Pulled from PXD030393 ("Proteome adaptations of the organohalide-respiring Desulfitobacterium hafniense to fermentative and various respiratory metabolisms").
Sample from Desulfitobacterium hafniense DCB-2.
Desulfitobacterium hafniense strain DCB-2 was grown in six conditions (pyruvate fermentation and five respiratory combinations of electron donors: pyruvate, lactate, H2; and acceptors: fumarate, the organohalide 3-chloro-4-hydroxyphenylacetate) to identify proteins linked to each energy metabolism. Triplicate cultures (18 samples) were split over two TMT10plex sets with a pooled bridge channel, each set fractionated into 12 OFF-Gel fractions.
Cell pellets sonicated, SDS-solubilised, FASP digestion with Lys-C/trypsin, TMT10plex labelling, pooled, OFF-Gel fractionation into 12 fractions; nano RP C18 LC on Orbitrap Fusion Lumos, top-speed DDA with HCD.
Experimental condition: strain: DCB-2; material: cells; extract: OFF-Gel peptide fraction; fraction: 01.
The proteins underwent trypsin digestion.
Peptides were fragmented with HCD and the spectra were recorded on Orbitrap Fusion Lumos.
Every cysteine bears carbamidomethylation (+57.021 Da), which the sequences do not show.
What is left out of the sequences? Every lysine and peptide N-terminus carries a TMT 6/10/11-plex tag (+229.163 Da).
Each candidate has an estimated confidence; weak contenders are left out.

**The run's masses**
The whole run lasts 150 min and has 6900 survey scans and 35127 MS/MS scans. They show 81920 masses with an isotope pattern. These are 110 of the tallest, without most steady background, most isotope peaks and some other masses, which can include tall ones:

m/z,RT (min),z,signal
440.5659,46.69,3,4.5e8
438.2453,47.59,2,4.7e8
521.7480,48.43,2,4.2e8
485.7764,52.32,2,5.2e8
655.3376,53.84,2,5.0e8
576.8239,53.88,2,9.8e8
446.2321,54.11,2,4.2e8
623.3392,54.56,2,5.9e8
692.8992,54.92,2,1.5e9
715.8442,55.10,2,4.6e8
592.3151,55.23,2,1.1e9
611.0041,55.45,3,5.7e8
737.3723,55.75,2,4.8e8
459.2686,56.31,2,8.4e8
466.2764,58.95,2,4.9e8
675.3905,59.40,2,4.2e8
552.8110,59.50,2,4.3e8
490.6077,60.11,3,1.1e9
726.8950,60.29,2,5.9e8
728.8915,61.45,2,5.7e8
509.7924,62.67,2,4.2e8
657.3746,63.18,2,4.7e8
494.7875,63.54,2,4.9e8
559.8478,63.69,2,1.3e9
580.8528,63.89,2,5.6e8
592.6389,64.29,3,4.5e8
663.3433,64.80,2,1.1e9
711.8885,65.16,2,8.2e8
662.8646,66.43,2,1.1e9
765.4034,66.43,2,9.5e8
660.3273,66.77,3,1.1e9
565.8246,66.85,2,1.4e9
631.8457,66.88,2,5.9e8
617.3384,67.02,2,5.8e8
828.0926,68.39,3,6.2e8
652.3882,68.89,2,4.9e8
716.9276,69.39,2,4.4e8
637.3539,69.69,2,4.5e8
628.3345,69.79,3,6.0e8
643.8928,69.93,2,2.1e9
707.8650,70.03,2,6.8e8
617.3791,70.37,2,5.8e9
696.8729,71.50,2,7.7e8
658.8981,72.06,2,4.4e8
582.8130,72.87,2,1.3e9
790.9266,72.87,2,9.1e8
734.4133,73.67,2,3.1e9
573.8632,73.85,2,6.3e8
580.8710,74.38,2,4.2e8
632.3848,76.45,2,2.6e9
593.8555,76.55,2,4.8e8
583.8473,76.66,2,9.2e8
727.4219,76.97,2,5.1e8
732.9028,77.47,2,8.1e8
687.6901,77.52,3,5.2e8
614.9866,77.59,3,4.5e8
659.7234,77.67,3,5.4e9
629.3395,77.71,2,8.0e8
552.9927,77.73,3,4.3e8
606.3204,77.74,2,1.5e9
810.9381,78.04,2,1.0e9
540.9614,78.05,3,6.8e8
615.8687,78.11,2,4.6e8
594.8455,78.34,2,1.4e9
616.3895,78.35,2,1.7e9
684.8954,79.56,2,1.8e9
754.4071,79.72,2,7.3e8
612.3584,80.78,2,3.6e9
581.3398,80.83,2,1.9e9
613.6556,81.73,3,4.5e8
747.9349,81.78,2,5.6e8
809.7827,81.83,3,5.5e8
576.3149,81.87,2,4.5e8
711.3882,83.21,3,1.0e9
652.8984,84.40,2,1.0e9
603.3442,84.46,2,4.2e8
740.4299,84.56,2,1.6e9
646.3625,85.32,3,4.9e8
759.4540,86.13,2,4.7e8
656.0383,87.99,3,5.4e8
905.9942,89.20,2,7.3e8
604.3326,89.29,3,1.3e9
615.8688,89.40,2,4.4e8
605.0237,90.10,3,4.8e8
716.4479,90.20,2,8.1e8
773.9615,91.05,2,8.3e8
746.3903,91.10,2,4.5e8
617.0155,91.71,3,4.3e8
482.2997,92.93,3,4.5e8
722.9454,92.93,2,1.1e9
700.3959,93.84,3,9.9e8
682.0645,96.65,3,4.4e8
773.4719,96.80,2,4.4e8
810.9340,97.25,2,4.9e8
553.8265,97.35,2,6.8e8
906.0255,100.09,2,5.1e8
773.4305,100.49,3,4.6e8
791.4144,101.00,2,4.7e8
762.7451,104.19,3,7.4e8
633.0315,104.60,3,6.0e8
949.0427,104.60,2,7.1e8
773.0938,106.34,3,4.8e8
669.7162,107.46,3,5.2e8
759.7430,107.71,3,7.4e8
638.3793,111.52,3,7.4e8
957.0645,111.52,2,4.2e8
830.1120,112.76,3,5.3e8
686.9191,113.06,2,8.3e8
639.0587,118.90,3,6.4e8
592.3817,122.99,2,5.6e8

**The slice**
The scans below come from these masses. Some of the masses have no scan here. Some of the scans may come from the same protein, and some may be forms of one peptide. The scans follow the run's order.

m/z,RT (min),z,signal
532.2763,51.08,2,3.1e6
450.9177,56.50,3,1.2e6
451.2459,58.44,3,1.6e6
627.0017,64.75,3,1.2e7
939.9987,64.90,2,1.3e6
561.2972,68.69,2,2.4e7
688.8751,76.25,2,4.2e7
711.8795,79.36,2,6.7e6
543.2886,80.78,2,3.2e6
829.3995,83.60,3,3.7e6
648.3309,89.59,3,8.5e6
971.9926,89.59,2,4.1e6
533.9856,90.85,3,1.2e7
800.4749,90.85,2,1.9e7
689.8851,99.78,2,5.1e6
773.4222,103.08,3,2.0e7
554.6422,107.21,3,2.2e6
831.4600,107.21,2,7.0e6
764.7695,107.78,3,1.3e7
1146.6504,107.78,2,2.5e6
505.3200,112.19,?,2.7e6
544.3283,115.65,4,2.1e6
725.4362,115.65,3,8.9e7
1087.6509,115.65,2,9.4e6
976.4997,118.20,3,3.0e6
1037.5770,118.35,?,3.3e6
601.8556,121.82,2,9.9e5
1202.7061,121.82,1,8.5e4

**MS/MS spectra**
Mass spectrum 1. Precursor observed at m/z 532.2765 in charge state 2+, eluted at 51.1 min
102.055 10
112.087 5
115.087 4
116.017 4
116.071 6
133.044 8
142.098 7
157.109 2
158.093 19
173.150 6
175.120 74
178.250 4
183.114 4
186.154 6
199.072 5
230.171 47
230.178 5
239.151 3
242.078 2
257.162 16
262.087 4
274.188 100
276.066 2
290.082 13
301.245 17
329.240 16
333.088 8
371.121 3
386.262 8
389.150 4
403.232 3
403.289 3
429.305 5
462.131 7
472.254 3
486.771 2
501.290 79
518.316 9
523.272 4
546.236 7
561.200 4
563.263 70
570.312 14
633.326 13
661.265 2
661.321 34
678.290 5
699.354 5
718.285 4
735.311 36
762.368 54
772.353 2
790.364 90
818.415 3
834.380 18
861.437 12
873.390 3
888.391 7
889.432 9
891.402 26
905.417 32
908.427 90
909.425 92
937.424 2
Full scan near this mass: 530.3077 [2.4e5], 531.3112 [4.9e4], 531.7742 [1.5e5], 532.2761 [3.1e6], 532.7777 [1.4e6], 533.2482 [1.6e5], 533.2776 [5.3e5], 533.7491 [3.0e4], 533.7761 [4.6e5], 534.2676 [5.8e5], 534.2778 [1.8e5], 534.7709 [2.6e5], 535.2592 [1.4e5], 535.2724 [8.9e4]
Candidates:
1) VGDCEVR, 0.99
Source protein: Nickel import system ATP-binding protein NikD (Dhaf_1274, B8G213)
What each peak is: 175.120 (y1 +R); 274.188 (y2 +V); 403.232 (y3 +E); 563.263 (y4 +C); 678.290 (y5 +D); 735.311 (y6 +G); 329.240 (b1 +V); 386.262 (b2 +G); 501.290 (b3 +D); 661.321 (b4 +C); 790.364 (b5 +E); 889.432 (b6 +V); 157.109 (y1-H2O); 158.093 (y1-NH3); 257.162 (y2-NH3); 546.236 (y4-NH3); 661.265 (y5-NH3); 718.285 (y6-NH3); 772.353 (b5-H2O); 301.245 (a1); 633.326 (a4); 762.368 (a5); 861.437 (a6); 523.272 (p-H2O²⁺); 262.087 (internal CE-CO); 276.066 (internal DC); 290.082 (internal CE); 333.088 (internal GDC); 389.150 (internal CEV); 462.131 (internal GDCE); 102.055 (E immonium); 112.087 (R-NH3 immonium); 133.044 (C(cam) immonium); 230.171 (whole tag)

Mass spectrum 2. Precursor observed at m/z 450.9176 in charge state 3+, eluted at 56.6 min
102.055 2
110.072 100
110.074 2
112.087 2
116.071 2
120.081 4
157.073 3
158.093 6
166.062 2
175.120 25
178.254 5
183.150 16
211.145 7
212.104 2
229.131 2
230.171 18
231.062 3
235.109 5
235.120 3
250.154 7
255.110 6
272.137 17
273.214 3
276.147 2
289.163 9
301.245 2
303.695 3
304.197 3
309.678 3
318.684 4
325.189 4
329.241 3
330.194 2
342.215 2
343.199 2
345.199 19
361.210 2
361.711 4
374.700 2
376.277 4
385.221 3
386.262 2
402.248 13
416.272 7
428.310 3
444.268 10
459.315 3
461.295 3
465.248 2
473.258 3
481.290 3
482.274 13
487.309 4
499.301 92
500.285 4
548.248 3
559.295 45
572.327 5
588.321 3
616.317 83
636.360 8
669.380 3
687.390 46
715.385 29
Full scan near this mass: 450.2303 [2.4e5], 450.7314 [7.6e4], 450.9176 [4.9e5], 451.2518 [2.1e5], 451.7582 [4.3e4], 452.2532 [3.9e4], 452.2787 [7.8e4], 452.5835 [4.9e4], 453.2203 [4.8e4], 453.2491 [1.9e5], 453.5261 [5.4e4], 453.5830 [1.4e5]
Candidates:
1) DVDGVHPINR, 0.99
Source protein: Bifunctional protein FolD 2 (folD2, Q24UZ7)
What each peak is: 175.120 (y1 +R); 289.163 (y2 +N); 402.248 (y3 +I); 499.301 (y4 +P); 250.154 (y4²⁺); 636.360 (y5 +H); 318.684 (y5²⁺); 345.199 (b1 +D); 444.268 (b2 +V); 559.295 (b3 +D); 616.317 (b4 +G); 715.385 (b5 +V); 158.093 (y1-NH3); 272.137 (y2-NH3); 385.221 (y3-NH3); 481.290 (y4-H2O); 482.274 (y4-NH3); 416.272 (a2); 588.321 (a4); 687.390 (a5); 183.150 (internal PI-CO); 211.145 (internal PI); 235.120 (internal HP); 325.189 (internal PIN); 110.072 (H immonium); 112.087 (R-NH3 immonium); 230.171 (whole tag)

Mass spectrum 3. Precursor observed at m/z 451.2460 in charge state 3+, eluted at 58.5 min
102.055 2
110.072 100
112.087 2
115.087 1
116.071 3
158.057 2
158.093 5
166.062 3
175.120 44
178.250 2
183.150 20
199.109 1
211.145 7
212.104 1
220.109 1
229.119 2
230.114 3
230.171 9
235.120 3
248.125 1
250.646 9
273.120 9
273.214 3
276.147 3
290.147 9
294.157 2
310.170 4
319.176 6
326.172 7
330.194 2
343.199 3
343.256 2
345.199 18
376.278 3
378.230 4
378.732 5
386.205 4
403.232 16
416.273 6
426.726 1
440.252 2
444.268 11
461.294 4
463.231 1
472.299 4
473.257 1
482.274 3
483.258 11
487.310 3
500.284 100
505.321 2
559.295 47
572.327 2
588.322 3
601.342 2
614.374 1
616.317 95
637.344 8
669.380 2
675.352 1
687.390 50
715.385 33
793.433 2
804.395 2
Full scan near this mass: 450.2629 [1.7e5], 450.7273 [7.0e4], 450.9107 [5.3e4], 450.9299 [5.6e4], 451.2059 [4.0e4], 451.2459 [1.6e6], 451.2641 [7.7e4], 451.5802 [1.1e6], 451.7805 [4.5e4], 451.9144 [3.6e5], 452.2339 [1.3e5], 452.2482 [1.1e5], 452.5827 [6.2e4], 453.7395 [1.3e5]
Against scan 2, this peptide measures about 0.99 Da heavier. The peaks in common include scan 2's b1, b2, b3, b4, b5 and y1. Shifted by that mass, divided by the ion's charge: that scan's y2 to 290.147, y3 to 403.232, y4 to 500.284, y4²⁺ to 250.646, y5 to 637.344.
Candidates:
1) DVDGVHPIN(deam)R, 0.99
Source protein: Bifunctional protein FolD 2 (folD2, Q24UZ7)
What each peak is: 175.120 (y1 +R); 290.147 (y2 +N(deam)); 403.232 (y3 +I); 500.284 (y4 +P); 250.646 (y4²⁺); 637.344 (y5 +H); 319.176 (y5²⁺); 793.433 (y7 +GV); 345.199 (b1 +D); 444.268 (b2 +V); 559.295 (b3 +D); 616.317 (b4 +G); 715.385 (b5 +V); 426.726 (b6²⁺ +H); 158.093 (y1-NH3); 273.120 (y2-NH3); 386.205 (y3-NH3); 482.274 (y4-H2O); 483.258 (y4-NH3); 416.273 (a2); 588.322 (a4); 687.390 (a5); 183.150 (internal PI-CO); 211.145 (internal PI); 229.119 (internal IN(deam)); 235.120 (internal HP); 294.157 (internal GVH); 326.172 (internal PIN(deam)); 463.231 (internal HPIN(deam)); 110.072 (H immonium); 112.087 (R-NH3 immonium); 230.171 (whole tag)

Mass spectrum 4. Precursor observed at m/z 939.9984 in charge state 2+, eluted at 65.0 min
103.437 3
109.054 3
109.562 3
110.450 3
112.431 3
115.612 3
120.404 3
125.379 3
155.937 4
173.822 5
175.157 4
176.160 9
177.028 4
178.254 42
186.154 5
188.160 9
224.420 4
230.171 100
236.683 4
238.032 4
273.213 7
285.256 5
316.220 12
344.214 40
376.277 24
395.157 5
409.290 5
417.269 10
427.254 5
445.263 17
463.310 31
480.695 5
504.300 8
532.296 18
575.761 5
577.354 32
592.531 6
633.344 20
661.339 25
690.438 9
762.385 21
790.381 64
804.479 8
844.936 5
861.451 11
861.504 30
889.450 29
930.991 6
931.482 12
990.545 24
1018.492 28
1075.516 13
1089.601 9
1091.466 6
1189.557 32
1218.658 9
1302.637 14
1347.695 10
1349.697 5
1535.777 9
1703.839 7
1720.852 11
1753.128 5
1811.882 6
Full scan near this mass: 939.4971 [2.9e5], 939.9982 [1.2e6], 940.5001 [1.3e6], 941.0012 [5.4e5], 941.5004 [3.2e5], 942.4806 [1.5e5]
Candidates:
1) NTSEEVEGNLNSK, 0.99
Source protein: Methyltransferase domain-containing protein (Dhaf_4259, B8FUJ4)
What each peak is: 376.277 (y1 +K); 463.310 (y2 +S); 577.354 (y3 +N); 690.438 (y4 +L); 804.479 (y5 +N); 861.504 (y6 +G); 990.545 (y7 +E); 1218.658 (y9 +EV); 1347.695 (y10 +E); 1535.777 (y12 +TS); 344.214 (b1 +N); 445.263 (b2 +T); 532.296 (b3 +S); 661.339 (b4 +E); 790.381 (b5 +E); 889.450 (b6 +V); 1018.492 (b7 +E); 1075.516 (b8 +G); 1189.557 (b9 +N); 1302.637 (b10 +L); 427.254 (b2-H2O); 316.220 (a1); 417.269 (a2); 504.300 (a3); 633.344 (a4); 762.385 (a5); 861.451 (a6); 930.991 (p-H2O²⁺); 931.482 (p-NH3²⁺); 230.171 (whole tag)

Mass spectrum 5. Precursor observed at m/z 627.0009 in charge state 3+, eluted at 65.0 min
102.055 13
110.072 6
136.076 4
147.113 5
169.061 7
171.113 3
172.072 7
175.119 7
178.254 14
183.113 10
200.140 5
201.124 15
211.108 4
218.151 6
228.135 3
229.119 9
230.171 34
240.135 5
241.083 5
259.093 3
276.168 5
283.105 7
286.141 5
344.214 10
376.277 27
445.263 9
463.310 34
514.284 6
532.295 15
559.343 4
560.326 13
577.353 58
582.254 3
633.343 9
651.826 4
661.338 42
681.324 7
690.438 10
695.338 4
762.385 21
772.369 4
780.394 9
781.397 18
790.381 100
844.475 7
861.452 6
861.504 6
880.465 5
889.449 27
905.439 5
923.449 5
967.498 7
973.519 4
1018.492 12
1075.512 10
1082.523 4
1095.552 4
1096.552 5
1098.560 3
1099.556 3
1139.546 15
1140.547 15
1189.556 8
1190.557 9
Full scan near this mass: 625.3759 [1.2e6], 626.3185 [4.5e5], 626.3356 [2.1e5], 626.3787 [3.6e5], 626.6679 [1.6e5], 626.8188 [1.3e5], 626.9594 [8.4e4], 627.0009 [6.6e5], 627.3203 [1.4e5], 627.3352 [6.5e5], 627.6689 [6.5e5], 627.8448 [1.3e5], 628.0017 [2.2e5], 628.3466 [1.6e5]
Same neutral mass as scan 4, in a different charge state and at about the same time. The peaks in common include that scan's b7, b8, b9, y1, y2, y3, y4 and y6.
Candidates:
1) NTSEEVEGNLNSK, 0.99
Source protein: Methyltransferase domain-containing protein (Dhaf_4259, B8FUJ4)
What each peak is: 376.277 (y1 +K); 463.310 (y2 +S); 577.353 (y3 +N); 690.438 (y4 +L); 861.504 (y6 +GN); 344.214 (b1 +N); 445.263 (b2 +T); 532.295 (b3 +S); 661.338 (b4 +E); 790.381 (b5 +E); 889.449 (b6 +V); 1018.492 (b7 +E); 1075.512 (b8 +G); 1189.556 (b9 +N); 559.343 (y3-H2O); 560.326 (y3-NH3); 844.475 (y6-NH3); 973.519 (y7-NH3); 514.284 (b3-H2O); 772.369 (b5-H2O); 633.343 (a4); 762.385 (a5); 861.452 (a6); 172.072 (internal GN); 200.140 (internal NL-CO); 201.124 (internal EV-CO); 211.108 (internal EV-H2O); 228.135 (internal NL); 229.119 (internal EV); 241.083 (internal EE-H2O); 259.093 (internal EE); 286.141 (internal VEG); 102.055 (E immonium); 230.171 (whole tag); 1190.557 (b9 isotope)

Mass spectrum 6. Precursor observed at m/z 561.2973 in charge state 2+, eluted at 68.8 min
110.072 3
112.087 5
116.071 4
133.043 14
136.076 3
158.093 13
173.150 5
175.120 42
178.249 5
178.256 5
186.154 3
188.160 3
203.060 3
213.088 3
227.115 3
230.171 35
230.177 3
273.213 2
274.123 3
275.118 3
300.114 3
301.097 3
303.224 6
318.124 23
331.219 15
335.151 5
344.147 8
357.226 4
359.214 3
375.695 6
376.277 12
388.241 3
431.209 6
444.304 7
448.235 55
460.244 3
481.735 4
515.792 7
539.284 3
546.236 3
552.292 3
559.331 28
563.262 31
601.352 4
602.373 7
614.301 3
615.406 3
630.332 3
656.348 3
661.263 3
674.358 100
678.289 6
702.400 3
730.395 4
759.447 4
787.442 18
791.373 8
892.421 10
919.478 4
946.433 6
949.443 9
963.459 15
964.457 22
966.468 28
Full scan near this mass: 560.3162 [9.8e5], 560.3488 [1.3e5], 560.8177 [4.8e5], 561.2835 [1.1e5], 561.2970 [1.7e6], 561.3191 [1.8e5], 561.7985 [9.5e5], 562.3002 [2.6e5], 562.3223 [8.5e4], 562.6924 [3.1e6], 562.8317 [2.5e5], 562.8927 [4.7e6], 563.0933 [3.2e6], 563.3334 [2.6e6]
Candidates:
1) TLDDLCR, 0.99
Source protein: ABC transporter related (Dhaf_3888, B8FSB6)
What each peak is: 175.120 (y1 +R); 335.151 (y2 +C); 448.235 (y3 +L); 563.262 (y4 +D); 678.289 (y5 +D); 791.373 (y6 +L); 331.219 (b1 +T); 444.304 (b2 +L); 559.331 (b3 +D); 674.358 (b4 +D); 787.442 (b5 +L); 158.093 (y1-NH3); 318.124 (y2-NH3); 431.209 (y3-NH3); 546.236 (y4-NH3); 661.263 (y5-NH3); 656.348 (b4-H2O); 303.224 (a1); 759.447 (a5); 552.292 (p-H2O²⁺); 274.123 (internal LC); 344.147 (internal LDD); 112.087 (R-NH3 immonium); 133.043 (C(cam) immonium); 230.171 (whole tag)

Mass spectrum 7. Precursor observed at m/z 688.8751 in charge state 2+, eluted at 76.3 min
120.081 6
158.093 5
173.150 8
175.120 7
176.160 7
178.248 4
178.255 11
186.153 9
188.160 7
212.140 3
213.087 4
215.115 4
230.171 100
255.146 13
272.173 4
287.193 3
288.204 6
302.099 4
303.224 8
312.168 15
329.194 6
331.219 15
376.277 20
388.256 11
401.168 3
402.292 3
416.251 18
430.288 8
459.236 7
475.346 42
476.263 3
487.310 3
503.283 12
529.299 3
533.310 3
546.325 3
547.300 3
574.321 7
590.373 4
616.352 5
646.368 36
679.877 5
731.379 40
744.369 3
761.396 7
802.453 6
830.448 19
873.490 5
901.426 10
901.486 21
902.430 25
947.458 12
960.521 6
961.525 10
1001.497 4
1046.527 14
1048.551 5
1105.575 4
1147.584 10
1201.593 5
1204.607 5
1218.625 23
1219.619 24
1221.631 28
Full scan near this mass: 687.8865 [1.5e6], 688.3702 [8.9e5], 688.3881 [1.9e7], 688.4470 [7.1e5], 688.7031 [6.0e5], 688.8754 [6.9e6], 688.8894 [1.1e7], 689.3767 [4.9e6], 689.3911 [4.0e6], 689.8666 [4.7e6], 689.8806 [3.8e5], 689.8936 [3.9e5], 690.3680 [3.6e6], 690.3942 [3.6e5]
Candidates:
1) TVGEDVAFGPR, 0.99
Source protein: ABC transporter related (Dhaf_3888, B8FSB6)
What each peak is: 175.120 (y1 +R); 272.173 (y2 +P); 329.194 (y3 +G); 476.263 (y4 +F); 547.300 (y5 +A); 646.368 (y6 +V); 761.396 (y7 +D); 947.458 (y9 +GE); 1046.527 (y10 +V); 331.219 (b1 +T); 430.288 (b2 +V); 487.310 (b3 +G); 616.352 (b4 +E); 731.379 (b5 +D); 830.448 (b6 +V); 901.486 (b7 +A); 1048.551 (b8 +F); 1105.575 (b9 +G); 158.093 (y1-NH3); 255.146 (y2-NH3); 312.168 (y3-NH3); 459.236 (y4-NH3); 744.369 (y7-NH3); 303.224 (a1); 402.292 (a2); 802.453 (a6); 873.490 (a7); 302.099 (internal GED); 401.168 (internal VGED); 120.081 (F immonium); 230.171 (whole tag)

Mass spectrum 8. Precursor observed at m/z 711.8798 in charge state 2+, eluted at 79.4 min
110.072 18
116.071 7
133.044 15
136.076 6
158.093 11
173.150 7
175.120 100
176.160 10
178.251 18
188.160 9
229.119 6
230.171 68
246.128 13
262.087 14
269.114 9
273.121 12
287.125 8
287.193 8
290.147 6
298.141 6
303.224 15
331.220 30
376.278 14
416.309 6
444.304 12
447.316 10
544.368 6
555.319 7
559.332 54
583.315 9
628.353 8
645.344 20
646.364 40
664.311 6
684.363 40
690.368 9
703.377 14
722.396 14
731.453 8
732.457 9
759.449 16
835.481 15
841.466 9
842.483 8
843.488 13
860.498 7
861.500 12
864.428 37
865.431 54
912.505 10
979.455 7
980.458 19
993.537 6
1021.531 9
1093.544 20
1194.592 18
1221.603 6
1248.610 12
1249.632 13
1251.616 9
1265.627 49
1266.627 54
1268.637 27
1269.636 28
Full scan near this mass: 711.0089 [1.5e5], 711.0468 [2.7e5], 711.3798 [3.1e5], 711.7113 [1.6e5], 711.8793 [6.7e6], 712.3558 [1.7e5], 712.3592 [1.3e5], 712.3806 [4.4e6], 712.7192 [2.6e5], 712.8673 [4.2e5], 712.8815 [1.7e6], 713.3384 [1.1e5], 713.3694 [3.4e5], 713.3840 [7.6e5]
Candidates:
1) TIDSITCIDR, 0.99
Source protein: Methyltransferase domain-containing protein (Dhaf_4259, B8FUJ4)
What each peak is: 175.120 (y1 +R); 290.147 (y2 +D); 664.311 (y5 +TCI); 864.428 (y7 +SI); 979.455 (y8 +D); 331.220 (b1 +T); 444.304 (b2 +I); 559.332 (b3 +D); 646.364 (b4 +S); 759.449 (b5 +I); 860.498 (b6 +T); 158.093 (y1-NH3); 273.121 (y2-NH3); 628.353 (b4-H2O); 842.483 (b6-H2O); 303.224 (a1); 416.309 (a2); 731.453 (a5); 133.044 (C(cam) immonium); 230.171 (whole tag)

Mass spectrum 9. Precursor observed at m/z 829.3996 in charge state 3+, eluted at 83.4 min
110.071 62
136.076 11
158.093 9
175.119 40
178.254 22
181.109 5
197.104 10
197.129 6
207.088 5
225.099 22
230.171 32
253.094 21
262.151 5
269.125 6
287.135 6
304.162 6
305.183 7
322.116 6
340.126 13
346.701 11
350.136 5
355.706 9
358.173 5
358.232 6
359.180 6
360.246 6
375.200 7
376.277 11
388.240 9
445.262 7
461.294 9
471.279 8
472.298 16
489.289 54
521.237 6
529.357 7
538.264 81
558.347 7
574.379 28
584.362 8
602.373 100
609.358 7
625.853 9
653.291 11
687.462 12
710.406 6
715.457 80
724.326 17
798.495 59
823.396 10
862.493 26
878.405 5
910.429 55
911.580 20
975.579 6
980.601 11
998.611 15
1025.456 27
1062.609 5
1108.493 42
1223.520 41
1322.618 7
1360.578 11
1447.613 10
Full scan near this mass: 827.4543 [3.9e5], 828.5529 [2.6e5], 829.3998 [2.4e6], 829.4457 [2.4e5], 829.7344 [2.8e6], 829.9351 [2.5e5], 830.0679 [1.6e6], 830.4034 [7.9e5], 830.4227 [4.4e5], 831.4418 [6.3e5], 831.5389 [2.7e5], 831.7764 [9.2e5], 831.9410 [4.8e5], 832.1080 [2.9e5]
Candidates:
1) GTTILM(ox)ISHDM(ox)DSVADYAER, 0.99
Source protein: ABC transporter related (Dhaf_3888, B8FSB6)
What each peak is: 175.119 (y1 +R); 304.162 (y2 +E); 375.200 (y3 +A); 538.264 (y4 +Y); 653.291 (y5 +D); 724.326 (y6 +A); 823.396 (y7 +V); 910.429 (y8 +S); 1025.456 (y9 +D); 388.240 (b2 +GT); 489.289 (b3 +T); 602.373 (b4 +I); 715.457 (b5 +L); 862.493 (b6 +M(ox)); 975.579 (b7 +I); 1062.609 (b8 +S); 158.093 (y1-NH3); 287.135 (y2-NH3); 358.173 (y3-NH3); 521.237 (y4-NH3); 1108.493 (y10-CH4SO); 1223.520 (y11-CH4SO); 1360.578 (y12-CH4SO); 1447.613 (y13-CH4SO); 471.279 (b3-H2O); 584.362 (b4-H2O); 798.495 (b6-CH4SO); 911.580 (b7-CH4SO); 998.611 (b8-CH4SO); 360.246 (a2); 461.294 (a3); 574.379 (a4); 687.462 (a5); 197.104 (internal SH-CO); 207.088 (internal SH-H2O); 225.099 (internal SH); 253.094 (internal HD); 322.116 (internal SHD-H2O); 340.126 (internal SHD); 350.136 (internal ADY); 110.071 (H immonium); 136.076 (Y immonium); 230.171 (whole tag)

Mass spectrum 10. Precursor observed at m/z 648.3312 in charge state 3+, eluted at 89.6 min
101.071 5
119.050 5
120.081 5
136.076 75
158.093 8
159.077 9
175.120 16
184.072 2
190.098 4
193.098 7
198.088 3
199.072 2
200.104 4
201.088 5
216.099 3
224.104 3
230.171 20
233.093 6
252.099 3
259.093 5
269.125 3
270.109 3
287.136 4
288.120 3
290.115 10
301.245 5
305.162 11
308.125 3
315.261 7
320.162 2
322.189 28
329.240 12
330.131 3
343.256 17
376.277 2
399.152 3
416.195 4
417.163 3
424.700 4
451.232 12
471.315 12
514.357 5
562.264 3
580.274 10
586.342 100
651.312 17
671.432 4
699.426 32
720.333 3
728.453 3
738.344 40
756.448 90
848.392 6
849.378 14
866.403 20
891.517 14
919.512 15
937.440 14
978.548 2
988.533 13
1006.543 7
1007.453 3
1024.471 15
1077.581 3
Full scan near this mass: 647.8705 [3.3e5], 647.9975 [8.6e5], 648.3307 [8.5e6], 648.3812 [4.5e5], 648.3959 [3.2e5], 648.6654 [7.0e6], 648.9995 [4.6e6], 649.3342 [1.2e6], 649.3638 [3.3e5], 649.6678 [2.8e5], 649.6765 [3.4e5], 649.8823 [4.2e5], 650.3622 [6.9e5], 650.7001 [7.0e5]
Candidates:
1) LQDLGYSAQSAEEFR, 0.99
Source protein: ABC transporter related (Dhaf_3888, B8FSB6)
What each peak is: 175.120 (y1 +R); 322.189 (y2 +F); 451.232 (y3 +E); 580.274 (y4 +E); 651.312 (y5 +A); 738.344 (y6 +S); 866.403 (y7 +Q); 937.440 (y8 +A); 1024.471 (y9 +S); 343.256 (b1 +L); 471.315 (b2 +Q); 586.342 (b3 +D); 699.426 (b4 +L); 756.448 (b5 +G); 919.512 (b6 +Y); 1006.543 (b7 +S); 1077.581 (b8 +A); 158.093 (y1-NH3); 305.162 (y2-NH3); 562.264 (y4-H2O); 720.333 (y6-H2O); 848.392 (y7-H2O); 849.378 (y7-NH3); 424.700 (y7-H2O²⁺); 1007.453 (y9-NH3); 988.533 (b7-H2O); 315.261 (a1); 671.432 (a4); 728.453 (a5); 891.517 (a6); 978.548 (a7); 159.077 (internal SA); 198.088 (internal QS-H2O); 200.104 (internal AQ); 201.088 (internal AE); 216.099 (internal QS); 259.093 (internal EE); 269.125 (internal SAQ-H2O); 270.109 (internal SAE-H2O); 287.136 (internal SAQ); 288.120 (internal SAE); 290.115 (internal GYS-H2O); 308.125 (internal GYS); 330.131 (internal AEE); 417.163 (internal SAEE); 101.071 (Q immonium); 120.081 (F immonium); 136.076 (Y immonium); 230.171 (whole tag)

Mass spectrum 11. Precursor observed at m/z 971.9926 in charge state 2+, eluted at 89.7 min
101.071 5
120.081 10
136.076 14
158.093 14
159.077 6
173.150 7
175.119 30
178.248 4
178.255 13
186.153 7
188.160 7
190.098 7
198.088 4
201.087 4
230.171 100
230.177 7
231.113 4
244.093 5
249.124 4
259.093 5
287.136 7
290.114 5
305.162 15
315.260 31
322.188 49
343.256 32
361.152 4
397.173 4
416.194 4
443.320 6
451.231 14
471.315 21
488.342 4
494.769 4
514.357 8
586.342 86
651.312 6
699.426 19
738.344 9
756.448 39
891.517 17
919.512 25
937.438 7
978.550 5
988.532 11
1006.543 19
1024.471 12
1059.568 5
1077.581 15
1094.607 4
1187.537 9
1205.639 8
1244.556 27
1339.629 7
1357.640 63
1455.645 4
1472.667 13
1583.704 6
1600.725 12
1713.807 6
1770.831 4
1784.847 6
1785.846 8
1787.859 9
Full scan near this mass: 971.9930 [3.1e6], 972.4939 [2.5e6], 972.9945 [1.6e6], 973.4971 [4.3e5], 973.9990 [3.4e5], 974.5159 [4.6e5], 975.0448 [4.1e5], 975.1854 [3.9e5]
Same neutral mass as scan 10, at another charge and at about the same time. The peaks in common include scan 10's b8, y1, y2, y3, y5, y6, y8 and y9.
Candidates:
1) LQDLGYSAQSAEEFR, 0.99
Source protein: ABC transporter related (Dhaf_3888, B8FSB6)
What each peak is: 175.119 (y1 +R); 322.188 (y2 +F); 451.231 (y3 +E); 651.312 (y5 +AE); 738.344 (y6 +S); 937.438 (y8 +AQ); 1024.471 (y9 +S); 1187.537 (y10 +Y); 1244.556 (y11 +G); 1357.640 (y12 +L); 1472.667 (y13 +D); 1600.725 (y14 +Q); 343.256 (b1 +L); 471.315 (b2 +Q); 586.342 (b3 +D); 699.426 (b4 +L); 756.448 (b5 +G); 919.512 (b6 +Y); 1006.543 (b7 +S); 1077.581 (b8 +A); 1205.639 (b9 +Q); 158.093 (y1-NH3); 305.162 (y2-NH3); 1339.629 (y12-H2O); 1455.645 (y13-NH3); 1583.704 (y14-NH3); 988.532 (b7-H2O); 1059.568 (b8-H2O); 315.260 (a1); 443.320 (a2); 891.517 (a6); 978.550 (a7); 159.077 (internal SA); 201.087 (internal AE); 244.093 (internal QD); 259.093 (internal EE); 287.136 (internal SAQ); 101.071 (Q immonium); 120.081 (F immonium); 136.076 (Y immonium); 230.171 (whole tag)

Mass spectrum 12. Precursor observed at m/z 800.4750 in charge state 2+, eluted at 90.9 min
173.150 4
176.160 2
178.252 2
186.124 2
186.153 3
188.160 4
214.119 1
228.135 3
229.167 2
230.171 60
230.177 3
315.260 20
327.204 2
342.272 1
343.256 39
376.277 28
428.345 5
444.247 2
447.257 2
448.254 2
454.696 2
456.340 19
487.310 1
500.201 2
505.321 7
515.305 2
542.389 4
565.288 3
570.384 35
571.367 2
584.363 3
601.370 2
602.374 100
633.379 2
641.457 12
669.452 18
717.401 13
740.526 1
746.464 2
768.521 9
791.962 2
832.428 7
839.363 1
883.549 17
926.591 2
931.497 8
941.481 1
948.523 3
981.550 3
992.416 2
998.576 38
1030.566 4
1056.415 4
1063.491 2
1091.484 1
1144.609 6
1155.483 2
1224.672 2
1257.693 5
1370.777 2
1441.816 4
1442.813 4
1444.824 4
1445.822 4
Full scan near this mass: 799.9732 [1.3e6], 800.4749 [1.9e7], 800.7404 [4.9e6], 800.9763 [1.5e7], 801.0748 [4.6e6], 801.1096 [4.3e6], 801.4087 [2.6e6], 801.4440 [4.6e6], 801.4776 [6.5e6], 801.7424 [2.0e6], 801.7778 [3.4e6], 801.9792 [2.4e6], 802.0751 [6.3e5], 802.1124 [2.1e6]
Candidates:
1) LINVVDDPEK, 0.99
Source protein: precorrin-2 dehydrogenase (Dhaf_3356, B8G2M4)
What each peak is: 376.277 (y1 +K); 505.321 (y2 +E); 602.374 (y3 +P); 717.401 (y4 +D); 832.428 (y5 +D); 931.497 (y6 +V); 1030.566 (y7 +V); 1144.609 (y8 +N); 1257.693 (y9 +I); 343.256 (b1 +L); 456.340 (b2 +I); 570.384 (b3 +N); 669.452 (b4 +V); 768.521 (b5 +V); 883.549 (b6 +D); 998.576 (b7 +D); 1224.672 (b9 +PE); 487.310 (y2-H2O); 584.363 (y3-H2O); 981.550 (b7-NH3); 315.260 (a1); 428.345 (a2); 542.389 (a3); 641.457 (a4); 740.526 (a5); 791.962 (p-NH3²⁺); 186.124 (internal NV-CO); 214.119 (internal NV); 228.135 (internal IN); 327.204 (internal INV); 230.171 (whole tag)

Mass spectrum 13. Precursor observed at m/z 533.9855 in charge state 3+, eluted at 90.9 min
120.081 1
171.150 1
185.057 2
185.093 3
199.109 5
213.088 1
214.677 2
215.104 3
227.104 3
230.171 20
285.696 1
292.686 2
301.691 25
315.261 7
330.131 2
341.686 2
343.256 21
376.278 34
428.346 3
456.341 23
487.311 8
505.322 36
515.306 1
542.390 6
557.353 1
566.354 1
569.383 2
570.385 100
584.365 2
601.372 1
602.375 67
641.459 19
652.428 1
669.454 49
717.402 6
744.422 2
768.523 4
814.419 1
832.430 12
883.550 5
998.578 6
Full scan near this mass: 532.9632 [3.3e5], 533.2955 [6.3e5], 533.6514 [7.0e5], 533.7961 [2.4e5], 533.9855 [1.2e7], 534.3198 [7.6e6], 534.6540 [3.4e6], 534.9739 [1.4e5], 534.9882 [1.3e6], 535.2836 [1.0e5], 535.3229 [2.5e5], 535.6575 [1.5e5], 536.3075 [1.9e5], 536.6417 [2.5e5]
The same neutral mass as scan 12, in a different charge state and at about the same time. Recurring here: that scan's b5, b6, b7, y1, y2, y3, y4 and y5.
Candidates:
1) LINVVDDPEK, 0.99
Source protein: precorrin-2 dehydrogenase (Dhaf_3356, B8G2M4)
What each peak is: 376.278 (y1 +K); 505.322 (y2 +E); 602.375 (y3 +P); 301.691 (y3²⁺); 717.402 (y4 +D); 832.430 (y5 +D); 343.256 (b1 +L); 456.341 (b2 +I); 570.385 (b3 +N); 669.454 (b4 +V); 768.523 (b5 +V); 883.550 (b6 +D); 998.578 (b7 +D); 487.311 (y2-H2O); 584.365 (y3-H2O); 292.686 (y3-H2O²⁺); 814.419 (y5-H2O); 652.428 (b4-NH3); 315.261 (a1); 428.346 (a2); 542.390 (a3); 641.459 (a4); 185.093 (internal DP-CO); 199.109 (internal PE-CO); 213.088 (internal DP); 215.104 (internal VD); 227.104 (internal PE); 330.131 (internal VDD); 230.171 (whole tag)

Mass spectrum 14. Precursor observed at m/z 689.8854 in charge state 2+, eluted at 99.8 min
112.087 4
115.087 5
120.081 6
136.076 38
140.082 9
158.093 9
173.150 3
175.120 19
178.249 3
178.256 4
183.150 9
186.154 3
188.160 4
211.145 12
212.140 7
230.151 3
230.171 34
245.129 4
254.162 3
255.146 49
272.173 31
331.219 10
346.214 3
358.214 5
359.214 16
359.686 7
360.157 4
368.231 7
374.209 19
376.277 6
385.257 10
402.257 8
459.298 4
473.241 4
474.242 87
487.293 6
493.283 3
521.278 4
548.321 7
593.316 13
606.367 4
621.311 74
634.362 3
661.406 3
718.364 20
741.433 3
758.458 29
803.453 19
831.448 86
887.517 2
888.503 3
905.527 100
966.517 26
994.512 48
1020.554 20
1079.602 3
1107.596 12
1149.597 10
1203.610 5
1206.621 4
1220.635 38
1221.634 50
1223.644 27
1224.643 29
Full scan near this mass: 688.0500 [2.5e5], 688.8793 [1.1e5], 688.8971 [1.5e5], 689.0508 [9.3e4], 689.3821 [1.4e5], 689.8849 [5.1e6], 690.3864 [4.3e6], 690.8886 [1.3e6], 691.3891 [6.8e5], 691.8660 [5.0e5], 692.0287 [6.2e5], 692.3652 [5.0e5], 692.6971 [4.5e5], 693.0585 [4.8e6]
Candidates:
1) EDFPLYLPR, 0.99
Source protein: Methyltransferase domain-containing protein (Dhaf_4259, B8FUJ4)
What each peak is: 175.120 (y1 +R); 272.173 (y2 +P); 385.257 (y3 +L); 548.321 (y4 +Y); 661.406 (y5 +L); 758.458 (y6 +P); 905.527 (y7 +F); 1020.554 (y8 +D); 359.214 (b1 +E); 474.242 (b2 +D); 621.311 (b3 +F); 718.364 (b4 +P); 831.448 (b5 +L); 994.512 (b6 +Y); 1107.596 (b7 +L); 158.093 (y1-NH3); 254.162 (y2-H2O); 255.146 (y2-NH3); 368.231 (y3-NH3); 741.433 (y6-NH3); 888.503 (y7-NH3); 331.219 (a1); 593.316 (a3); 803.453 (a5); 966.517 (a6); 1079.602 (a7); 183.150 (internal PL-CO); 211.145 (internal PL); 245.129 (internal FP); 358.214 (internal FPL); 360.157 (internal DFP); 374.209 (internal PLY); 473.241 (internal DFPL); 487.293 (internal PLYL); 521.278 (internal FPLY); 112.087 (R-NH3 immonium); 120.081 (F immonium); 136.076 (Y immonium); 230.171 (whole tag)

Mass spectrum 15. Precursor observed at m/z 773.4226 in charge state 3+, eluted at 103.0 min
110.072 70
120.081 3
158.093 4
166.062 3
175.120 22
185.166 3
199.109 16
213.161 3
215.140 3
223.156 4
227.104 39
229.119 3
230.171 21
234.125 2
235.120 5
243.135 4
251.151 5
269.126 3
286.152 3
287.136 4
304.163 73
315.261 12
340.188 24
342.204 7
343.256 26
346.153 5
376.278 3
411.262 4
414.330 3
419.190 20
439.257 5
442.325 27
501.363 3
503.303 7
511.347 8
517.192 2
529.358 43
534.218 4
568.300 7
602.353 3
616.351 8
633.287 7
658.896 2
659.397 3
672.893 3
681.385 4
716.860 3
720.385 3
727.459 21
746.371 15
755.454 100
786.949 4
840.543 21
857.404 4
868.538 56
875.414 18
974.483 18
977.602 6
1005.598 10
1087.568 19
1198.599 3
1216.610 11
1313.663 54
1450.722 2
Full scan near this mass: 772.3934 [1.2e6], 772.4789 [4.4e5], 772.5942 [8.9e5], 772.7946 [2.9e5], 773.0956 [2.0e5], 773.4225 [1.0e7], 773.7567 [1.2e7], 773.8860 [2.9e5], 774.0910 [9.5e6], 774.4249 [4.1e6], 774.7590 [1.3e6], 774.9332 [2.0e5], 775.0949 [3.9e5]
Candidates:
1) IVSPELHPELVELVDDER, 0.99
Source protein: precorrin-2 dehydrogenase (Dhaf_3356, B8G2M4)
What each peak is: 175.120 (y1 +R); 304.163 (y2 +E); 419.190 (y3 +D); 534.218 (y4 +D); 633.287 (y5 +V); 746.371 (y6 +L); 875.414 (y7 +E); 974.483 (y8 +V); 1087.568 (y9 +L); 1216.610 (y10 +E); 1313.663 (y11 +P); 1450.722 (y12 +H); 343.256 (b1 +I); 442.325 (b2 +V); 529.358 (b3 +S); 755.454 (b5 +PE); 868.538 (b6 +L); 1005.598 (b7 +H); 503.303 (b7²⁺); 616.351 (b9²⁺ +PE); 672.893 (b10²⁺ +L); 786.949 (b12²⁺ +VE); 158.093 (y1-NH3); 286.152 (y2-H2O); 287.136 (y2-NH3); 517.192 (y4-NH3); 857.404 (y7-H2O); 1198.599 (y10-H2O); 716.860 (y12-H2O²⁺); 511.347 (b3-H2O); 315.261 (a1); 414.330 (a2); 501.363 (a3); 727.459 (a5); 840.543 (a6); 977.602 (a7); 185.166 (internal LV-CO); 199.109 (internal PE-CO); 213.161 (internal LV); 215.140 (internal EL-CO); 223.156 (internal LH-CO); 227.104 (internal PE); 229.119 (internal VE); 235.120 (internal HP); 243.135 (internal EL); 251.151 (internal LH); 340.188 (internal PEL); 342.204 (internal ELV); 439.257 (internal PELV); 568.300 (internal PELVE); 681.385 (internal PELVEL); 110.072 (H immonium); 230.171 (whole tag)

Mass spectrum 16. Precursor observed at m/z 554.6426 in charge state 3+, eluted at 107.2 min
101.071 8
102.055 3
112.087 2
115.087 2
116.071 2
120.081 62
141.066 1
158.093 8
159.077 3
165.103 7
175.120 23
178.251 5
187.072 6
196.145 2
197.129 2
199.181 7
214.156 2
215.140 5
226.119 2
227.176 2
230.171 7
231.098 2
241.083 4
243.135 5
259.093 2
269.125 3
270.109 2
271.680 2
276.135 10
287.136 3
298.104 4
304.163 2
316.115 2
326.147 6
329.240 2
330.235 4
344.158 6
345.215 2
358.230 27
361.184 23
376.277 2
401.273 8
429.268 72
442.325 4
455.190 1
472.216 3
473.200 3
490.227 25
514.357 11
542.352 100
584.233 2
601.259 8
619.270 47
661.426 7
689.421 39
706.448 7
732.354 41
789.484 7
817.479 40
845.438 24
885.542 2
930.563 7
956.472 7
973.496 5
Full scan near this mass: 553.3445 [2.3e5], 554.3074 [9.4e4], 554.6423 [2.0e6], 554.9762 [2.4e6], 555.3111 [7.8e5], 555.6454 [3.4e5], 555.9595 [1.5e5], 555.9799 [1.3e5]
Candidates:
1) QALFQLIEEGER, 0.99
Source protein: ABC transporter related (Dhaf_3888, B8FSB6)
What each peak is: 175.120 (y1 +R); 304.163 (y2 +E); 361.184 (y3 +G); 490.227 (y4 +E); 619.270 (y5 +E); 732.354 (y6 +I); 845.438 (y7 +L); 973.496 (y8 +Q); 358.230 (b1 +Q); 429.268 (b2 +A); 542.352 (b3 +L); 689.421 (b4 +F); 817.479 (b5 +Q); 930.563 (b6 +L); 158.093 (y1-NH3); 287.136 (y2-NH3); 344.158 (y3-NH3); 472.216 (y4-H2O); 473.200 (y4-NH3); 601.259 (y5-H2O); 956.472 (y8-NH3); 330.235 (a1); 401.273 (a2); 514.357 (a3); 661.426 (a4); 789.484 (a5); 159.077 (internal EG-CO); 187.072 (internal EG); 199.181 (internal LI-CO); 215.140 (internal IE-CO); 227.176 (internal LI); 231.098 (internal EE-CO); 241.083 (internal EE-H2O); 243.135 (internal IE); 259.093 (internal EE); 276.135 (internal FQ); 298.104 (internal EEG-H2O); 316.115 (internal EEG); 101.071 (Q immonium); 102.055 (E immonium); 112.087 (R-NH3 immonium); 120.081 (F immonium); 230.171 (whole tag)

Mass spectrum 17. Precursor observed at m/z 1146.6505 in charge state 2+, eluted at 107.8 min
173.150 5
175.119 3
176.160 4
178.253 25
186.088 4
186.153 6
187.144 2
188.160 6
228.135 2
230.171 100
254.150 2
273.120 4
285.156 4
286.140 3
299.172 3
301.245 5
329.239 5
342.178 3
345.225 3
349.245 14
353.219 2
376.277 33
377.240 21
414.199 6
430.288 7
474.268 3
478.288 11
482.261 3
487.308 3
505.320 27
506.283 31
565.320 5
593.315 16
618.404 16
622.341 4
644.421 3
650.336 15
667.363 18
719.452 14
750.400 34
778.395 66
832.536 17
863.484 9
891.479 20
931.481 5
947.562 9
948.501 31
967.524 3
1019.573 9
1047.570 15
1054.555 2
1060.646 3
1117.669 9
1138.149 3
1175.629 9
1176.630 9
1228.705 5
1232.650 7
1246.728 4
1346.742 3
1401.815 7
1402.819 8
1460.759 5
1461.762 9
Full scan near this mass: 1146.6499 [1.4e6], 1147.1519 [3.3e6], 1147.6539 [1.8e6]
Candidates:
1) FESGQIGVQGIDLTIEK, 0.99
Source protein: ABC transporter related (Dhaf_3888, B8FSB6)
What each peak is: 376.277 (y1 +K); 505.320 (y2 +E); 618.404 (y3 +I); 719.452 (y4 +T); 832.536 (y5 +L); 947.562 (y6 +D); 1060.646 (y7 +I); 1117.669 (y8 +G); 1401.815 (y11 +GVQ); 377.240 (b1 +F); 506.283 (b2 +E); 593.315 (b3 +S); 650.336 (b4 +G); 778.395 (b5 +Q); 891.479 (b6 +I); 948.501 (b7 +G); 1047.570 (b8 +V); 1175.629 (b9 +Q); 1232.650 (b10 +G); 1460.759 (b12 +ID); 487.308 (y2-H2O); 1228.705 (y9-NH3); 931.481 (b7-NH3); 349.245 (a1); 478.288 (a2); 565.320 (a3); 622.341 (a4); 750.400 (a5); 863.484 (a6); 1019.573 (a8); 186.088 (internal GQ); 228.135 (internal VQ); 273.120 (internal SGQ); 285.156 (internal GVQ); 286.140 (internal GID); 299.172 (internal GQI); 342.178 (internal GVQG); 414.199 (internal QGID); 230.171 (whole tag); 1176.630 (b9 isotope); 1402.819 (y11 isotope)

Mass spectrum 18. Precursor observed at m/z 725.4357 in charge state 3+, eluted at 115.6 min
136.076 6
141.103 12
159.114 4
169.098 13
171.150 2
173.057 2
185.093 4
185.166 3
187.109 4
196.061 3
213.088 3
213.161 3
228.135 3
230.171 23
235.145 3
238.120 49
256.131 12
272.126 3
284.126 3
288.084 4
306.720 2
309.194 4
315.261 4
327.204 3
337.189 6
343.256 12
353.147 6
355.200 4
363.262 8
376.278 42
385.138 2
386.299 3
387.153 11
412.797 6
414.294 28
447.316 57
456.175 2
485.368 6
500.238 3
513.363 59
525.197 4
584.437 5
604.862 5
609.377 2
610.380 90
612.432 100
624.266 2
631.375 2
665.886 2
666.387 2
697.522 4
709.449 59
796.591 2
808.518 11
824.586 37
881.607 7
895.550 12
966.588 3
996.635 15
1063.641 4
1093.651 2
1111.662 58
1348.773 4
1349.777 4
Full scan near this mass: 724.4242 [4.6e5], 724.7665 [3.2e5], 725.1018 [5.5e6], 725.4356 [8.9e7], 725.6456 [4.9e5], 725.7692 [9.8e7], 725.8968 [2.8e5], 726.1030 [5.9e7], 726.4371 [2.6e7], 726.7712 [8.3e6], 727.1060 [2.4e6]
Candidates:
1) LAVVLVGDDPASVVYAK, 0.99
Source protein: Bifunctional protein FolD 2 (folD2, Q24UZ7)
What each peak is: 376.278 (y1 +K); 447.316 (y2 +A); 610.380 (y3 +Y); 709.449 (y4 +V); 808.518 (y5 +V); 895.550 (y6 +S); 966.588 (y7 +A); 1063.641 (y8 +P); 343.256 (b1 +L); 414.294 (b2 +A); 513.363 (b3 +V); 612.432 (b4 +V); 824.586 (b6 +LV); 881.607 (b7 +G); 996.635 (b8 +D); 1111.662 (b9 +D); 1093.651 (b9-H2O); 1348.773 (b12-H2O); 315.261 (a1); 386.299 (a2); 485.368 (a3); 584.437 (a4); 796.591 (a6); 141.103 (internal PA-CO); 159.114 (internal SV-CO); 169.098 (internal PA); 173.057 (internal GD); 185.093 (internal DP-CO); 185.166 (internal VL-CO); 187.109 (internal SV); 213.088 (internal DP); 213.161 (internal VL); 238.120 (internal PAS-H2O); 256.131 (internal PAS); 272.126 (internal VGD); 284.126 (internal DPA); 288.084 (internal GDD); 355.200 (internal PASV); 385.138 (internal GDDP); 387.153 (internal VGDD); 136.076 (Y immonium); 230.171 (whole tag); 1349.777 (b12-H2O isotope)

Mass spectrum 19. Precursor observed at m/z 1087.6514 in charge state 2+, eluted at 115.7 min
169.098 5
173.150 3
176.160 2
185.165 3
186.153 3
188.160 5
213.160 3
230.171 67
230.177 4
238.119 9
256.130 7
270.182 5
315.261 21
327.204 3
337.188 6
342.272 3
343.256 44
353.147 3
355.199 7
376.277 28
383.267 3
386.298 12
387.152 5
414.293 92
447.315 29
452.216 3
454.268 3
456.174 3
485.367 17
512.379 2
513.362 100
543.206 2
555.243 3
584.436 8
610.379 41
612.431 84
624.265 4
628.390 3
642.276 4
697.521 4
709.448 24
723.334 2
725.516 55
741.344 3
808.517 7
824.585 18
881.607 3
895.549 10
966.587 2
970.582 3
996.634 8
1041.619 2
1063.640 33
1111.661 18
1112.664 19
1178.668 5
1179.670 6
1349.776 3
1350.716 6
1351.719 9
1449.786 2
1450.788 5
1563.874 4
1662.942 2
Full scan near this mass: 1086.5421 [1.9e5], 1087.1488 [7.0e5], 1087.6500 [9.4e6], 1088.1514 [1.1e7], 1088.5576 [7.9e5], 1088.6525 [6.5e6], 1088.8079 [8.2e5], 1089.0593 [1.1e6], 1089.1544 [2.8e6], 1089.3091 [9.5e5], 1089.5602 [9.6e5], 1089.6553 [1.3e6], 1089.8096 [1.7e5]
Same neutral mass as scan 18, at another charge and at about the same time. The peaks in common include that scan's y1, y2, y3, y4, y5, y6, y7 and y8.
Candidates:
1) LAVVLVGDDPASVVYAK, 0.99
Source protein: Bifunctional protein FolD 2 (folD2, Q24UZ7)
What each peak is: 376.277 (y1 +K); 447.315 (y2 +A); 610.379 (y3 +Y); 709.448 (y4 +V); 808.517 (y5 +V); 895.549 (y6 +S); 966.587 (y7 +A); 1063.640 (y8 +P); 1178.668 (y9 +D); 1350.716 (y11 +GD); 1449.786 (y12 +V); 343.256 (b1 +L); 414.293 (b2 +A); 513.362 (b3 +V); 612.431 (b4 +V); 725.516 (b5 +L); 824.585 (b6 +V); 881.607 (b7 +G); 996.634 (b8 +D); 1111.661 (b9 +D); 315.261 (a1); 386.298 (a2); 485.367 (a3); 584.436 (a4); 697.521 (a5); 169.098 (internal PA); 185.165 (internal VL-CO); 213.160 (internal VL); 238.119 (internal PAS-H2O); 256.130 (internal PAS); 270.182 (internal AVV); 355.199 (internal PASV); 383.267 (internal AVVL); 387.152 (internal VGDD); 454.268 (internal PASVV); 230.171 (whole tag); 1112.664 (b9 isotope); 1179.670 (y9 isotope); 1351.719 (y11 isotope)

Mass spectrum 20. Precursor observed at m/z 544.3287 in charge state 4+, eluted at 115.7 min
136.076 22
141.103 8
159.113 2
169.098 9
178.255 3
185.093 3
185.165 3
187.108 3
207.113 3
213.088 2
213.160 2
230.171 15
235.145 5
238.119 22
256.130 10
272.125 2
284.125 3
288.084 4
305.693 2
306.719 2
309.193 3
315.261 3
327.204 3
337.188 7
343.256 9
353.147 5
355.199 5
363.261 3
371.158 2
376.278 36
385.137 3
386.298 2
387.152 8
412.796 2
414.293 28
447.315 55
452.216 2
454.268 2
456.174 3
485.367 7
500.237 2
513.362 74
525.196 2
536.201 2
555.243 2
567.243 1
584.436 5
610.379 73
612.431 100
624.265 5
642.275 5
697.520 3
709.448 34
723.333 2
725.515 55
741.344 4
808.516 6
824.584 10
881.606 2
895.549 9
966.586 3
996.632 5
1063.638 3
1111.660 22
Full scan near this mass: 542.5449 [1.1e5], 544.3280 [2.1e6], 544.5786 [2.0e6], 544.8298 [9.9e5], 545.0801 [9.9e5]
Same neutral mass as scan 18, in a different charge state and at about the same time. Recurring here: that scan's y1, y2, y3, y4, y5, y6, y7 and y8.
Candidates:
1) LAVVLVGDDPASVVYAK, 0.99
Source protein: Bifunctional protein FolD 2 (folD2, Q24UZ7)
What each peak is: 376.278 (y1 +K); 447.315 (y2 +A); 610.379 (y3 +Y); 305.693 (y3²⁺); 709.448 (y4 +V); 808.516 (y5 +V); 895.549 (y6 +S); 966.586 (y7 +A); 1063.638 (y8 +P); 343.256 (b1 +L); 414.293 (b2 +A); 513.362 (b3 +V); 612.431 (b4 +V); 725.515 (b5 +L); 824.584 (b6 +V); 881.606 (b7 +G); 996.632 (b8 +D); 1111.660 (b9 +D); 315.261 (a1); 386.298 (a2); 485.367 (a3); 584.436 (a4); 697.520 (a5); 141.103 (internal PA-CO); 159.113 (internal SV-CO); 169.098 (internal PA); 185.093 (internal DP-CO); 185.165 (internal VL-CO); 187.108 (internal SV); 213.088 (internal DP); 213.160 (internal VL); 238.119 (internal PAS-H2O); 256.130 (internal PAS); 272.125 (internal VGD); 284.125 (internal DPA); 288.084 (internal GDD); 355.199 (internal PASV); 371.158 (internal DPAS); 385.137 (internal GDDP); 387.152 (internal VGDD); 454.268 (internal PASVV); 136.076 (Y immonium); 230.171 (whole tag)

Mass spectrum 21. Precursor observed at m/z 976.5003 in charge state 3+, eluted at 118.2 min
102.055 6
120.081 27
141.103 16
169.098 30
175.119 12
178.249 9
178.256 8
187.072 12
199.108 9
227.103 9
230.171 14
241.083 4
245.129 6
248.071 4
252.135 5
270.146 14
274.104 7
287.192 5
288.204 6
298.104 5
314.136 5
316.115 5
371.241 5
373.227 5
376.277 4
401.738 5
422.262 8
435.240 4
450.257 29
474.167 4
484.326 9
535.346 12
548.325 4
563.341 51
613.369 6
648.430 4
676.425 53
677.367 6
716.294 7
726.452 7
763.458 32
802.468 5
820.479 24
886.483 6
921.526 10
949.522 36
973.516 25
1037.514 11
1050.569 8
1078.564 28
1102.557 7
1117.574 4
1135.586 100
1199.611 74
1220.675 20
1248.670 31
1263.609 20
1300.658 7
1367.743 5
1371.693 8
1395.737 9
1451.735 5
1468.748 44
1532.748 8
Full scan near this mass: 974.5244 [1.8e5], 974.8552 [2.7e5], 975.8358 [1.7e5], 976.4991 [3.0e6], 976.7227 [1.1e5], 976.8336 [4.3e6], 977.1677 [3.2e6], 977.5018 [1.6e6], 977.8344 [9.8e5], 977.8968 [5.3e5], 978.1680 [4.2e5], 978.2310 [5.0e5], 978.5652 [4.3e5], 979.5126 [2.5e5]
Candidates:
1) GYILSGEEGLFPATPESCIEIM(ox)LR, 0.99
Source protein: Bifunctional protein FolD 2 (folD2, Q24UZ7)
What each peak is: 175.119 (y1 +R); 288.204 (y2 +L); 435.240 (y3 +M(ox)); 548.325 (y4 +I); 677.367 (y5 +E); 1037.514 (y8 +SCI); 1263.609 (y10 +PE); 1532.748 (y13 +PAT); 287.192 (b1 +G); 450.257 (b2 +Y); 563.341 (b3 +I); 676.425 (b4 +L); 763.458 (b5 +S); 820.479 (b6 +G); 949.522 (b7 +E); 1078.564 (b8 +E); 1135.586 (b9 +G); 1248.670 (b10 +L); 1395.737 (b11 +F); 371.241 (y3-CH4SO); 484.326 (y4-CH4SO); 613.369 (y5-CH4SO); 726.452 (y6-CH4SO); 886.483 (y7-CH4SO); 973.516 (y8-CH4SO); 1102.557 (y9-CH4SO); 1199.611 (y10-CH4SO); 1300.658 (y11-CH4SO); 1371.693 (y12-CH4SO); 1468.748 (y13-CH4SO); 802.468 (b6-H2O); 1117.574 (b9-H2O); 422.262 (a2); 535.346 (a3); 648.430 (a4); 921.526 (a7); 1050.569 (a8); 1220.675 (a10); 1367.743 (a11); 141.103 (internal PA-CO); 169.098 (internal PA); 187.072 (internal GE); 199.108 (internal TP); 227.103 (internal PE); 245.129 (internal FP); 248.071 (internal SC); 252.135 (internal PAT-H2O); 270.146 (internal PAT); 274.104 (internal SGE); 298.104 (internal GEE-H2O); 314.136 (internal PES); 316.115 (internal GEE); 474.167 (internal PESC); 716.294 (internal PESCIE); 102.055 (E immonium); 120.081 (F immonium); 230.171 (whole tag)

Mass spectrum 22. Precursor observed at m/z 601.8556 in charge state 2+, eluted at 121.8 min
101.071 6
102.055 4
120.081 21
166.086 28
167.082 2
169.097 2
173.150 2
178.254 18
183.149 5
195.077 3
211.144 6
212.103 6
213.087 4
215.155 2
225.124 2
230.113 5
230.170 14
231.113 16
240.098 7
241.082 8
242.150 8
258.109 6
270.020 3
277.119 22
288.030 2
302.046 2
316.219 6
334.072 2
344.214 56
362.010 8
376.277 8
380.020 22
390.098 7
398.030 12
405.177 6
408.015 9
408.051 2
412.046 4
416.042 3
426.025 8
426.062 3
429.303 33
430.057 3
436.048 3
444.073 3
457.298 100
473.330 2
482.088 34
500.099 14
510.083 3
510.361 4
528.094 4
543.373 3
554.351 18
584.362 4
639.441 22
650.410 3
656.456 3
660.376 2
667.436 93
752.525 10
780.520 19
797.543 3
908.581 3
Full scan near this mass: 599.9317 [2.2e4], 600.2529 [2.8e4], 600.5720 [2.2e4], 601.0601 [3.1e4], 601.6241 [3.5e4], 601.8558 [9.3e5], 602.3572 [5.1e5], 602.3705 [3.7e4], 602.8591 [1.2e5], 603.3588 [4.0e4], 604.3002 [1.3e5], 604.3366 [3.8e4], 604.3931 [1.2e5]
Candidates:
1) NIPLLQEF, 0.99
Source protein: ABC transporter related (Dhaf_3888, B8FSB6)
What each peak is: 166.086 (y1 +F); 344.214 (b1 +N); 457.298 (b2 +I); 554.351 (b3 +P); 667.436 (b4 +L); 780.520 (b5 +L); 908.581 (b6 +Q); 277.119 (y2-H2O); 405.177 (y3-H2O); 650.410 (b4-NH3); 316.219 (a1); 429.303 (a2); 639.441 (a4); 752.525 (a5); 183.149 (internal IP-CO); 211.144 (internal IP); 230.113 (internal QE-CO); 240.098 (internal QE-H2O); 242.150 (internal LQ); 258.109 (internal QE); 101.071 (Q immonium); 102.055 (E immonium); 120.081 (F immonium); 230.170 (whole tag)

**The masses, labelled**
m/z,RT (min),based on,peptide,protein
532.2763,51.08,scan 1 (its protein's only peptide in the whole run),VGDCEVR,Nickel import system ATP-binding protein NikD (B8G213) (rests on one peptide)
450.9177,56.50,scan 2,DVDGVHPINR,folD2
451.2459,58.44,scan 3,DVDGVHPIN(deam)R,folD2
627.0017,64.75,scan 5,NTSEEVEGNLNSK,Methyltransferase domain-containing protein (B8FUJ4)
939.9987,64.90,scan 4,NTSEEVEGNLNSK,Methyltransferase domain-containing protein (B8FUJ4)
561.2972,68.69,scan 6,TLDDLCR,ABC transporter related (B8FSB6)
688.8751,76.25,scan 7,TVGEDVAFGPR,ABC transporter related (B8FSB6)
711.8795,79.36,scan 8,TIDSITCIDR,Methyltransferase domain-containing protein (B8FUJ4)
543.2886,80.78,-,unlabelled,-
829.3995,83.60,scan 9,GTTILM(ox)ISHDM(ox)DSVADYAER,ABC transporter related (B8FSB6)
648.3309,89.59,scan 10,LQDLGYSAQSAEEFR,ABC transporter related (B8FSB6)
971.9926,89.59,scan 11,LQDLGYSAQSAEEFR,ABC transporter related (B8FSB6)
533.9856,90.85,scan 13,LINVVDDPEK,precorrin-2 dehydrogenase (B8G2M4)
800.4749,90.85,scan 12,LINVVDDPEK,precorrin-2 dehydrogenase (B8G2M4)
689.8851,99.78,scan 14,EDFPLYLPR,Methyltransferase domain-containing protein (B8FUJ4)
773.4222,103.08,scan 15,IVSPELHPELVELVDDER,precorrin-2 dehydrogenase (B8G2M4)
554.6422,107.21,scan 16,QALFQLIEEGER,ABC transporter related (B8FSB6)
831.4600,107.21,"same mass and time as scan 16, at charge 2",QALFQLIEEGER,ABC transporter related (B8FSB6)
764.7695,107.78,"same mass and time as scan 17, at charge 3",FESGQIGVQGIDLTIEK,ABC transporter related (B8FSB6)
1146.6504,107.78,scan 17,FESGQIGVQGIDLTIEK,ABC transporter related (B8FSB6)
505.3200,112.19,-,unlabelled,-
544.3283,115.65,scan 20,LAVVLVGDDPASVVYAK,folD2
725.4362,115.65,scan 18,LAVVLVGDDPASVVYAK,folD2
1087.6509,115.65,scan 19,LAVVLVGDDPASVVYAK,folD2
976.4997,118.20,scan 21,GYILSGEEGLFPATPESCIEIM(ox)LR,folD2
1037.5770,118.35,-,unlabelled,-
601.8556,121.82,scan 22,NIPLLQEF,ABC transporter related (B8FSB6)
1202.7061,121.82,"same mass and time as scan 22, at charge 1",NIPLLQEF,ABC transporter related (B8FSB6)

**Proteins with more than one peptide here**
- Scans 2, 3, 18, 19, 20 and 21: 3 peptides of Bifunctional protein FolD 2 (folD2, Q24UZ7). These scans cover residues 34-50 and 117-150 of its 284 residues.
- Scans 4, 5, 8 and 14: 3 peptides of Methyltransferase domain-containing protein (Dhaf_4259, B8FUJ4). These scans cover residues 57-66, 146-158 and 211-219 of its 232 residues.
- Scans 6, 7, 9, 10, 11, 16, 17 and 22: 7 peptides of ABC transporter related (Dhaf_3888, B8FSB6). These scans cover residues 102-112, 186-192, 235-242, 328-344, 502-521 and 563-589 of its 593 residues.
- Scans 12, 13 and 15: 2 peptides of precorrin-2 dehydrogenase (Dhaf_3356, B8G2M4). These scans cover residues 41-58 and 100-109 of its 212 residues.